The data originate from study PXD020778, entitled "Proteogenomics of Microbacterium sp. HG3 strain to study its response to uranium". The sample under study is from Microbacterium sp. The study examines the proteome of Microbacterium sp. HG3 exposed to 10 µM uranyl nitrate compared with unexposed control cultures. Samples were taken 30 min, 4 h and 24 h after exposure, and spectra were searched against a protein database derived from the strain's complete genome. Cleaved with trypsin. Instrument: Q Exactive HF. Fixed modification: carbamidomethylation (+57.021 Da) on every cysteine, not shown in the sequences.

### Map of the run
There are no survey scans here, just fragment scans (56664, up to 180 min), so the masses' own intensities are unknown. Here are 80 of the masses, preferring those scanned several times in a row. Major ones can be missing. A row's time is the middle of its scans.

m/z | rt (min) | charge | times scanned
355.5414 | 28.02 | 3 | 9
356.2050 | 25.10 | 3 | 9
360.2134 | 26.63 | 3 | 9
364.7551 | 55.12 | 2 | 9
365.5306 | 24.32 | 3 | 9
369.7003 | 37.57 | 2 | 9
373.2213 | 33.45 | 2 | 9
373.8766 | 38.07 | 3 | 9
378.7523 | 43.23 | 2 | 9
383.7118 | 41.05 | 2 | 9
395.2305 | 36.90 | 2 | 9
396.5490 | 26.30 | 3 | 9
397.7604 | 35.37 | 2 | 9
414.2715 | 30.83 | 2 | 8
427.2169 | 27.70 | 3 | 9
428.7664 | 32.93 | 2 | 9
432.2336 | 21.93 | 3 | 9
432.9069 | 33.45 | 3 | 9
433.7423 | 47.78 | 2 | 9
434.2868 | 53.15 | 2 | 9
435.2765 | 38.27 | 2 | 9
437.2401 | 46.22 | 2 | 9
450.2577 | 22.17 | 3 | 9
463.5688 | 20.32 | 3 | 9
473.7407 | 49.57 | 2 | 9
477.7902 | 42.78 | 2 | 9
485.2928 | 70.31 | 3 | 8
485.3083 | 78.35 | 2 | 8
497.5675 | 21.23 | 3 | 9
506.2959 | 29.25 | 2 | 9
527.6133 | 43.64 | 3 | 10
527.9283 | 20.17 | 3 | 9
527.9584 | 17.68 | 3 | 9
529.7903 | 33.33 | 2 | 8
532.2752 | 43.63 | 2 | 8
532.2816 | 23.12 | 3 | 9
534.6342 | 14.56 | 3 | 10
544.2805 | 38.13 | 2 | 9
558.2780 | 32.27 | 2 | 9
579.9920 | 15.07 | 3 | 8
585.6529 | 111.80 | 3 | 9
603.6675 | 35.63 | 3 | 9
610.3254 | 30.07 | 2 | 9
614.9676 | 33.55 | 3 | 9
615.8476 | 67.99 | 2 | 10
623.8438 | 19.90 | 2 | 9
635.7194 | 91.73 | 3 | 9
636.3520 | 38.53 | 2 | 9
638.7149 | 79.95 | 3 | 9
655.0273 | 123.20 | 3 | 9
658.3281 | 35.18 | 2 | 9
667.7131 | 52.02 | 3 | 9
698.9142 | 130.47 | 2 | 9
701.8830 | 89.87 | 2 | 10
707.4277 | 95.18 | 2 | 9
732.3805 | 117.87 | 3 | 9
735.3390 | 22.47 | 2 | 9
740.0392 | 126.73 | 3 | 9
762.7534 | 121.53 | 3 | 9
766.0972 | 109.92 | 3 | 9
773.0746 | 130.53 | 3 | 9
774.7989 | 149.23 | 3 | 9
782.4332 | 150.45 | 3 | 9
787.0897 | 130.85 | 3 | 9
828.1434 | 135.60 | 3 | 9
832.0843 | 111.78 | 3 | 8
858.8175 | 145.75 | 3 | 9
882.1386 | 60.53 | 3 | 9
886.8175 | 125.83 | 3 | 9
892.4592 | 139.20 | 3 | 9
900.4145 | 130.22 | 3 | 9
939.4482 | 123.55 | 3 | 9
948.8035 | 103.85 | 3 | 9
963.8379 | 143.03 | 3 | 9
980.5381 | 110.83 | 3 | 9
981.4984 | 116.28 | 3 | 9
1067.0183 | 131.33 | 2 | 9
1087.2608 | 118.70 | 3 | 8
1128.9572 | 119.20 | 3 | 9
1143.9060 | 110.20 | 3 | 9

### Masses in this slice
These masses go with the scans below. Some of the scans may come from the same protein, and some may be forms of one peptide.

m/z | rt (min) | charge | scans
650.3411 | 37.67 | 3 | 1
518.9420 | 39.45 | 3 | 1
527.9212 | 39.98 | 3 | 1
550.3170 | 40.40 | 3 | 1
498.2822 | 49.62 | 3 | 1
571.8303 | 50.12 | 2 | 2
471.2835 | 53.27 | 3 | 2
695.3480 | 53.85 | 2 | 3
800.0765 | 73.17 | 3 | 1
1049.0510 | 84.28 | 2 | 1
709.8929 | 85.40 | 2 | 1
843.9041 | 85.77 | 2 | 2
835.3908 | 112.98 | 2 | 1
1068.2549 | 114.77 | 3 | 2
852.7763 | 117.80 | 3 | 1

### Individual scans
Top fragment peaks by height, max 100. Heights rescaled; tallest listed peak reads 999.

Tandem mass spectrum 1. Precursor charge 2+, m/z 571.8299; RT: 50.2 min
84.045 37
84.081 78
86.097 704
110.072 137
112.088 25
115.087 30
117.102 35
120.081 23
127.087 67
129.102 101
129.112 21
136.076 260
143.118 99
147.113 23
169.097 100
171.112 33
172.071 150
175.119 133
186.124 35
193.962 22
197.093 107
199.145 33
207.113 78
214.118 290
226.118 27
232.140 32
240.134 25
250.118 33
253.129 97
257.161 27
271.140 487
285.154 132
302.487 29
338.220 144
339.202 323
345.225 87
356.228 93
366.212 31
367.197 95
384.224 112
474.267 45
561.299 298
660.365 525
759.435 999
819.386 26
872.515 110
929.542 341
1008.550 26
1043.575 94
Peptide call: VNGIVVSELGR
Assignment confidence: 99%
Explained peaks: {"175.119": "y1", "232.140": "y2", "345.225": "y3", "474.267": "y4", "561.299": "y5", "660.365": "y6", "759.435": "y7", "872.515": "y8", "929.542": "y9", "1043.575": "y10", "214.118": "b2", "271.140": "b3", "384.224": "b4", "197.093": "b2-17", "253.129": "b3-18", "366.212": "b4-18", "367.197": "b4-17", "186.124": "a2", "356.228": "a4", "143.118": "internal GI-28", "171.112": "internal GI", "172.071": "internal NG", "199.145": "internal VV", "285.154": "internal NGI", "84.045": "immonium E-18", "86.097": "immonium L/I", "112.088": "immonium R-17", "129.112": "immonium R"}

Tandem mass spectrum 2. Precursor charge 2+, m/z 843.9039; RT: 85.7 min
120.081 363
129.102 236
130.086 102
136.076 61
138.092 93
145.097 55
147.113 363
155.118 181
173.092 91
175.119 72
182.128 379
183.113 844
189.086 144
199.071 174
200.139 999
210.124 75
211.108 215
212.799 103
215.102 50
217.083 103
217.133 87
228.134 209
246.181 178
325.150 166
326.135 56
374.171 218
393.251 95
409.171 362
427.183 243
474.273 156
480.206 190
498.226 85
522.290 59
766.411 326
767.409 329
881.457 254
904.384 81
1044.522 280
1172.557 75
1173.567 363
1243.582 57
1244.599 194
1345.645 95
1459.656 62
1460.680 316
Peptide call: QVDTAEYNPFEFVK
Assignment confidence: 99%
Explained peaks: {"147.113": "y1", "246.181": "y2", "393.251": "y3", "522.290": "y4", "766.411": "y6", "1172.557": "y9", "1243.582": "y10", "1459.656": "y12", "228.134": "b2", "129.102": "y1-18", "130.086": "y1-17", "210.124": "b2-18", "211.108": "b2-17", "325.150": "b3-18", "326.135": "b3-17", "427.183": "b4-17", "200.139": "a2", "145.097": "internal TA-28", "173.092": "internal TA", "189.086": "internal DT-28", "199.071": "internal DT-18", "215.102": "internal VD", "217.083": "internal DT", "374.171": "internal PFE", "120.081": "immonium F", "136.076": "immonium Y"}

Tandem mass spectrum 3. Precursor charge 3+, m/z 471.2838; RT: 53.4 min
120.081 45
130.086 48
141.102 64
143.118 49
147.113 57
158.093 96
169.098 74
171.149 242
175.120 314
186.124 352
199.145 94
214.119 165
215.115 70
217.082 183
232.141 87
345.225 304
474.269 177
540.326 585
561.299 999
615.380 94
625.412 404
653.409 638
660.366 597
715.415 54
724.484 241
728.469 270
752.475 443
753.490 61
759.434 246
Relative to scan 1, the neutral mass is about 269.18 Da heavier. The peaks in common include that scan's y1, y2, y3, y4, y5, y6 and y7. Moved by the same mass: scan 1's b3 to 540.326 (b5 here), b4 to 653.409 (b6 here).
Peptide call: IRVNGIVVSELGR
Assignment confidence: 99%
Explained peaks: {"175.120": "y1", "232.141": "y2", "345.225": "y3", "474.269": "y4", "561.299": "y5", "660.366": "y6", "759.434": "y7", "540.326": "b5", "653.409": "b6", "752.475": "b7", "158.093": "y1-17", "215.115": "y2-17", "625.412": "a6", "724.484": "a7", "171.149": "internal VV-28", "186.124": "internal VN-28", "199.145": "internal VV", "214.119": "internal VN", "217.082": "internal SE"}

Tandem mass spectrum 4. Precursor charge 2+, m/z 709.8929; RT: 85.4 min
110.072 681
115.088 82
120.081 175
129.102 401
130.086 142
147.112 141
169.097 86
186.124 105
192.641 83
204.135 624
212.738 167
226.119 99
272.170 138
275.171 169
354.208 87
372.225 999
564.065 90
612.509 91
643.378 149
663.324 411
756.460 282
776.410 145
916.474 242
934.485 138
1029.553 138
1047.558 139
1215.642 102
Peptide call: (-17.03)-QFGPLHLGTLPAGK
Assignment confidence: 99%
Explained peaks: {"147.112": "y1", "204.135": "y2", "275.171": "y3", "372.225": "y4", "643.378": "y7", "756.460": "y8", "663.324": "b6", "776.410": "b7", "934.485": "b9", "1047.558": "b10", "1215.642": "b12", "129.102": "y1-18", "130.086": "y1-17", "186.124": "y2-18", "916.474": "b9-18", "1029.553": "b10-18", "169.097": "internal PA", "226.119": "internal PAG", "110.072": "immonium H", "120.081": "immonium F"}

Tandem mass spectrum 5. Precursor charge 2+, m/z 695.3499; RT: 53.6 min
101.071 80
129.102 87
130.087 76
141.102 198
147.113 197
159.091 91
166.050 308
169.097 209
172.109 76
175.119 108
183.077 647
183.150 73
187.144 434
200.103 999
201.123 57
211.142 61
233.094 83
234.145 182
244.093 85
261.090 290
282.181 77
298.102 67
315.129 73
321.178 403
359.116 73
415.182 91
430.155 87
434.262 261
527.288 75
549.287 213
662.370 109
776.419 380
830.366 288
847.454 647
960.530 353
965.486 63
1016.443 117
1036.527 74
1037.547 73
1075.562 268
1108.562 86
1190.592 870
Peptide call: AQDDLANLDLSSK
Assignment confidence: 99%
Explained peaks: {"147.113": "y1", "234.145": "y2", "321.178": "y3", "434.262": "y4", "549.287": "y5", "662.370": "y6", "776.419": "y7", "847.454": "y8", "960.530": "y9", "1075.562": "y10", "1190.592": "y11", "200.103": "b2", "315.129": "b3", "430.155": "b4", "129.102": "y1-18", "130.087": "y1-17", "183.077": "b2-17", "298.102": "b3-17", "172.109": "a2", "201.123": "internal LS", "244.093": "internal QD", "415.182": "internal DDLA", "101.071": "immonium Q"}

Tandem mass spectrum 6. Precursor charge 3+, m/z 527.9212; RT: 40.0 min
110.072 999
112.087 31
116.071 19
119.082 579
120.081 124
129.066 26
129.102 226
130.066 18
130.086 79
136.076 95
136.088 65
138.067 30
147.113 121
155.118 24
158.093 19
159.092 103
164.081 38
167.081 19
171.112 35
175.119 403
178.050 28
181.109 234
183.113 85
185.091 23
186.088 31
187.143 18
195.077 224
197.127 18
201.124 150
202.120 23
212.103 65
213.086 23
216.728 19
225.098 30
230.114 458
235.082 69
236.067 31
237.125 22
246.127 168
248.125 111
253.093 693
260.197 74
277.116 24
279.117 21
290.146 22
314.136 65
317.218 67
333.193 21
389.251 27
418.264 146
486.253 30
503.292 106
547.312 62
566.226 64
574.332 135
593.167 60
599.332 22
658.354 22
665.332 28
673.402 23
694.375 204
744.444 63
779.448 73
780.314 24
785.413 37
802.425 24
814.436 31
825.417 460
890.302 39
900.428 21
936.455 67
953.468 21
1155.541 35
Peptide call: HDPTDVDWLGRDR
Assignment confidence: 90%
Explained peaks: {"175.119": "y1", "290.146": "y2", "802.425": "y6", "665.332": "y11(2+)", "253.093": "b2", "566.226": "b5", "780.314": "b7", "158.093": "y1-17", "599.332": "y5-17", "785.413": "y6-17", "900.428": "y7-17", "235.082": "b2-18", "225.098": "a2", "314.136": "internal DPT", "110.072": "immonium H", "112.087": "immonium R-17", "159.092": "immonium W"}
Likely also present: TQMFETGIK [z=2] - y1 147.113, b2 230.114, y2 260.197, y3 317.218, y4 418.264, y5 547.312, y6 694.375, y7 825.417

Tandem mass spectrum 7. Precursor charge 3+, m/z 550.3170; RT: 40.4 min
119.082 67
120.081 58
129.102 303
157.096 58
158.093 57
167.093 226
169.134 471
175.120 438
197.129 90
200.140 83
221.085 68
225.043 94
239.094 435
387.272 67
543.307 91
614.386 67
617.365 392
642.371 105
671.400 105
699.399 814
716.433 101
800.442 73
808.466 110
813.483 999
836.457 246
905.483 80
Peptide call: RMLAAVGHPVTELVR
Assignment confidence: 99%
Explained peaks: {"175.120": "y1", "387.272": "y3", "617.365": "y5", "716.433": "y6", "813.483": "y7", "543.307": "b5", "642.371": "b6", "699.399": "b7", "836.457": "b8", "158.093": "y1-17", "614.386": "a6", "671.400": "a7", "808.466": "a8", "129.102": "internal VG-28", "157.096": "internal VG", "169.134": "internal PV-28", "197.129": "internal PV"}

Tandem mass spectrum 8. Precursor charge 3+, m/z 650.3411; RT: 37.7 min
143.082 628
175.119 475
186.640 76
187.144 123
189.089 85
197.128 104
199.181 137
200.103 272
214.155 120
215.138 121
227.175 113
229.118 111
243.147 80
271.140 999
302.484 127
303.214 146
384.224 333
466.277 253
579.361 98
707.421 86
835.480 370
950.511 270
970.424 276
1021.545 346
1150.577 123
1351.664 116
Peptide call: AAQLITSNEADQQLYKR
Assignment confidence: 99%
Explained peaks: {"175.119": "y1", "303.214": "y2", "466.277": "y3", "579.361": "y4", "707.421": "y5", "835.480": "y6", "950.511": "y7", "1021.545": "y8", "1150.577": "y9", "1351.664": "y11", "143.082": "b2", "271.140": "b3", "384.224": "b4", "243.147": "a3", "187.144": "internal IT-28", "189.089": "internal TS", "197.128": "internal IT-18", "199.181": "internal LI-28", "200.103": "internal AQ", "215.138": "internal IT", "227.175": "internal LI"}

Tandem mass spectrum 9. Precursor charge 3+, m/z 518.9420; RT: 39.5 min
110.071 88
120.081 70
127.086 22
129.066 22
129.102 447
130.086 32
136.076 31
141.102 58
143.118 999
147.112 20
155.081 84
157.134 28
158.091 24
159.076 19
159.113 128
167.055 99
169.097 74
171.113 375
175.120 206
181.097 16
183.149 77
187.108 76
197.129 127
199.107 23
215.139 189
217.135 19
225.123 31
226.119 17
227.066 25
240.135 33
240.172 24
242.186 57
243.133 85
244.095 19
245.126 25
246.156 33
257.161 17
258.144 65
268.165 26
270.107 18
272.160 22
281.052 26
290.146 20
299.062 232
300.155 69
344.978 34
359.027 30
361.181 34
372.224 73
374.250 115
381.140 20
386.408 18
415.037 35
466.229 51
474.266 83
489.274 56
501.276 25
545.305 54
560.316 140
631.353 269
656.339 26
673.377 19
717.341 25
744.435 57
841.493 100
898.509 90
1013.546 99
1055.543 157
Peptide call: GIELEDGPIAADKAR
Assignment confidence: 99%
Explained peaks: {"175.120": "y1", "246.156": "y2", "374.250": "y3", "489.274": "y4", "560.316": "y5", "631.353": "y6", "744.435": "y7", "841.493": "y8", "898.509": "y9", "1013.546": "y10", "171.113": "b2", "300.155": "b3", "158.091": "y1-17", "143.118": "a2", "272.160": "a3", "127.086": "internal GP-28", "155.081": "internal GP", "215.139": "internal IE-28", "225.123": "internal IE-18", "243.133": "internal IE", "268.165": "internal GPI", "270.107": "internal DGP"}
Likely also present: VSALKPAVDQALADR [z=3] - b2 187.108, b3 258.144, y2 290.146, y3 361.181, y4 474.266, y5 545.305, y10 1055.543

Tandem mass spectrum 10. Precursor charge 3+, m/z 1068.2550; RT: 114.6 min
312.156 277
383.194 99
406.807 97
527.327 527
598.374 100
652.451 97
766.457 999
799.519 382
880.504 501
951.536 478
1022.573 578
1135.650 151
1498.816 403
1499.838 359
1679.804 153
Peptide call: RLVIGLFPASESVEPVDAWLAANPAAPAALR picked at isotope +1
Assignment confidence: 60%
Could also be: RLVIGLFPASDSLEPVDAWLAANPAAPAALR picked at isotope +1 [30%]
Explained peaks for the first candidate: {"527.327": "y5", "598.374": "y6", "766.457": "y8", "880.504": "y9", "951.536": "y10", "1022.573": "y11", "1135.650": "y12", "652.451": "b6", "799.519": "b7", "1498.816": "b14", "312.156": "internal PVD", "383.194": "internal PVDA"}

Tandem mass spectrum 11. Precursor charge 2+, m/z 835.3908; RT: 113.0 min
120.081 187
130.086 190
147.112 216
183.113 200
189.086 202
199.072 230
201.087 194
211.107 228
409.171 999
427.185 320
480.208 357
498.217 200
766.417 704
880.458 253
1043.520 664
Relative to scan 2, the neutral mass is about 17.03 Da lighter. The peaks in common include that scan's y1 and y6. Shifted by that mass: scan 2's b2 to 211.107.
Peptide call: (-17.03)-QVDTAEYNPFEFVK
Assignment confidence: 99%
Explained peaks: {"147.112": "y1", "766.417": "y6", "880.458": "y7", "1043.520": "y8", "211.107": "b2", "427.185": "b4", "498.217": "b5", "130.086": "y1-17", "409.171": "b4-18", "480.208": "b5-18", "183.113": "a2", "201.087": "internal AE", "120.081": "immonium F"}

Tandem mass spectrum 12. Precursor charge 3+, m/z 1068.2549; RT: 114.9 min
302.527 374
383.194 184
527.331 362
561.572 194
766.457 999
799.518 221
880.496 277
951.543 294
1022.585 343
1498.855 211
Peptide call: RLVIGLFPASESVEPVDAWLAANPAAPAALR picked at isotope +1
Assignment confidence: 40%
Could also be: RLVIGLFPASDSLEPVDAWLAANPAAPAALR picked at isotope +1 [20%]
Explained peaks for the first candidate: {"527.331": "y5", "766.457": "y8", "880.496": "y9", "951.543": "y10", "1022.585": "y11", "799.518": "b7", "1498.855": "b14", "383.194": "internal PVDA"}

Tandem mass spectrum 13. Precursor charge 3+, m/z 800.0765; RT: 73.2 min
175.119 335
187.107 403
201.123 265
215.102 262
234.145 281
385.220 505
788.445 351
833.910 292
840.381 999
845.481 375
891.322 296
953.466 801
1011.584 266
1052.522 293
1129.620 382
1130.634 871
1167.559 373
Peptide call: RIDPENDLVDVDGTAVQLDVSK
Assignment confidence: 90%
Explained peaks: {"234.145": "y2", "788.445": "y7", "385.220": "b3", "840.381": "b7", "953.466": "b8", "1052.522": "b9", "1167.559": "b10", "187.107": "internal VS", "215.102": "internal VD"}

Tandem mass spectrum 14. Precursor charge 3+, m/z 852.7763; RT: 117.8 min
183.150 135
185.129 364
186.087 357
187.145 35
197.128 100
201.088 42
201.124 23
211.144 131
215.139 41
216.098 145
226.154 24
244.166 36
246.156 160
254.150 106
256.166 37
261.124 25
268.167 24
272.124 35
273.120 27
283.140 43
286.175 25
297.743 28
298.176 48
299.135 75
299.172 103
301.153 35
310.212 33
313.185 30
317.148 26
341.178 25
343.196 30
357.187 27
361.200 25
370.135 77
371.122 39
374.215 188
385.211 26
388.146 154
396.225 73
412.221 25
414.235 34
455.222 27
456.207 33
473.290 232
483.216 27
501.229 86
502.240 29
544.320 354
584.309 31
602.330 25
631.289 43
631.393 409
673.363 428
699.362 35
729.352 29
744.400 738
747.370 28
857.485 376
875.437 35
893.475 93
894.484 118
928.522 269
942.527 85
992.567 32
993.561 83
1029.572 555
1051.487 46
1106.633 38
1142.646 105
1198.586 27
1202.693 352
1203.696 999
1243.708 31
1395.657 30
Peptide call: IAAGTSTYGAGFTNTLTALAEAVQAR picked at isotope +1
Assignment confidence: 98%
Explained peaks: {"246.156": "y2", "374.215": "y3", "544.320": "y5", "673.363": "y6", "744.400": "y7", "857.485": "y8", "928.522": "y9", "1029.572": "y10", "1142.646": "y11", "1243.708": "y12", "185.129": "b2", "256.166": "b3", "313.185": "b4", "414.235": "b5", "1198.586": "b13", "357.187": "y3-17", "396.225": "b5-18", "584.309": "b7-18", "747.370": "b8-18", "1395.657": "b15-18", "186.087": "internal GAG", "187.145": "internal TL-28", "197.128": "internal TL-18", "201.088": "internal AE", "215.139": "internal TL", "216.098": "internal TN", "268.167": "internal LTA-18", "272.124": "internal AEA", "286.175": "internal LTA", "299.135": "internal TNT-18", "299.172": "internal AVQ", "301.153": "internal AAGT", "317.148": "internal TNT", "385.211": "internal ALAE"}

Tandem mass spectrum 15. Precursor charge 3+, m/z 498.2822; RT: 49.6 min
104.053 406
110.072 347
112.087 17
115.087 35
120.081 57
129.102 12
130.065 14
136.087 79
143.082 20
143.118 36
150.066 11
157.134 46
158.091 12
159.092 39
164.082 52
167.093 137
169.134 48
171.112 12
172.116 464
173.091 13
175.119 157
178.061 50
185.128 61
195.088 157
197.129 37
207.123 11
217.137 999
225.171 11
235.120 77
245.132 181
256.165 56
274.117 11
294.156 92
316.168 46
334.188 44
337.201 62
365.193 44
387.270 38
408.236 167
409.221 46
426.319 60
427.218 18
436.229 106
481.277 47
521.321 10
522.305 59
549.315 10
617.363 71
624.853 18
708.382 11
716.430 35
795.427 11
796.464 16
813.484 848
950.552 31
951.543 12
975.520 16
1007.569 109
Relative to scan 7, the neutral mass is about 156.10 Da lighter. Shared peaks include that scan's y1, y3, y5, y6 and y7.
Peptide call: MLAAVGHPVTELVR
Assignment confidence: 99%
Explained peaks: {"175.119": "y1", "387.270": "y3", "617.363": "y5", "716.430": "y6", "813.484": "y7", "950.552": "y8", "1007.569": "y9", "624.853": "y12(2+)", "245.132": "b2", "316.168": "b3", "158.091": "y1-17", "796.464": "y7-17", "217.137": "a2", "115.087": "internal AA-28", "143.082": "internal AA", "143.118": "internal AV-28", "157.134": "internal LA-28", "167.093": "internal GH-28", "169.134": "internal PV-28", "171.112": "internal AV", "185.128": "internal LA", "195.088": "internal GH", "197.129": "internal PV", "207.123": "internal HP-28", "235.120": "internal HP", "256.165": "internal LAA", "294.156": "internal VGH", "334.188": "internal HPV", "365.193": "internal AVGH", "427.218": "internal PVTE", "104.053": "immonium M", "110.072": "immonium H", "112.087": "immonium R-17"}

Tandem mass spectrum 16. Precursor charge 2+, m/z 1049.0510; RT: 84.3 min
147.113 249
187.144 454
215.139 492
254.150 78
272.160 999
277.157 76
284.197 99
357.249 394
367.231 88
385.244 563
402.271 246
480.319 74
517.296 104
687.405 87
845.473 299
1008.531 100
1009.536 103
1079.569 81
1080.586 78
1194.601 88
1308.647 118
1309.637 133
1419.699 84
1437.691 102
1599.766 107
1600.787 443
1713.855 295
Peptide call: TLGIIYQNDAYGTGLDAAIK
Assignment confidence: 99%
Explained peaks: {"147.113": "y1", "402.271": "y4", "517.296": "y5", "687.405": "y7", "845.473": "y9", "1008.531": "y10", "1079.569": "y11", "1194.601": "y12", "1308.647": "y13", "1599.766": "y15", "215.139": "b2", "272.160": "b3", "385.244": "b4", "1309.637": "b12", "254.150": "b3-18", "367.231": "b4-18", "480.319": "b5-18", "187.144": "a2", "357.249": "a4", "277.157": "internal IY", "284.197": "internal LGI", "1009.536": "y10 isotope"}

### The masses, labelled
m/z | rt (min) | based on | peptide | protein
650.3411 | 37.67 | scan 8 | AAQLITSNEADQQLYKR | -
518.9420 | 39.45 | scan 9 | GIELEDGPIAADKAR | rRNA pseudouridine synthase (A0ACD4B9X4)
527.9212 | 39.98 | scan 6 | HDPTDVDWLGRDR | -
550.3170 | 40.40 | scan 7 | RMLAAVGHPVTELVR | rRNA pseudouridine synthase (A0ACD4B9X4)
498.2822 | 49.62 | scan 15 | MLAAVGHPVTELVR | rRNA pseudouridine synthase (A0ACD4B9X4)
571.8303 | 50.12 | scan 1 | VNGIVVSELGR | rRNA pseudouridine synthase (A0ACD4B9X4)
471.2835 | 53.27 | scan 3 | IRVNGIVVSELGR | rRNA pseudouridine synthase (A0ACD4B9X4)
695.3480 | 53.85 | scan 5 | AQDDLANLDLSSK | -
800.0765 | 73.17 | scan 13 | RIDPENDLVDVDGTAVQLDVSK | rRNA pseudouridine synthase (A0ACD4B9X4)
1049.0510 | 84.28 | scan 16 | TLGIIYQNDAYGTGLDAAIK | -
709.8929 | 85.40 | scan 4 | (-17.03)-QFGPLHLGTLPAGK | rRNA pseudouridine synthase (A0ACD4B9X4)
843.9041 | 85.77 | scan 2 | QVDTAEYNPFEFVK | -
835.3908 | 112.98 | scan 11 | (-17.03)-QVDTAEYNPFEFVK | -
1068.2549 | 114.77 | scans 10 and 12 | RLVIGLFPASESVEPVDAWLAANPAAPAALR picked at isotope +1 (uncertain) | -
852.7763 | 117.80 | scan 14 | IAAGTSTYGAGFTNTLTALAEAVQAR picked at isotope +1 | -

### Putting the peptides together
- Scans 1, 3, 4, 7, 9, 13 and 15: 7 peptides of rRNA pseudouridine synthase (NMQ05_06835, A0ACD4B9X4, Microbacterium maritypicum). These scans cover residues 43-77, 168-182, 207-221 and 223-236 of its 268 residues.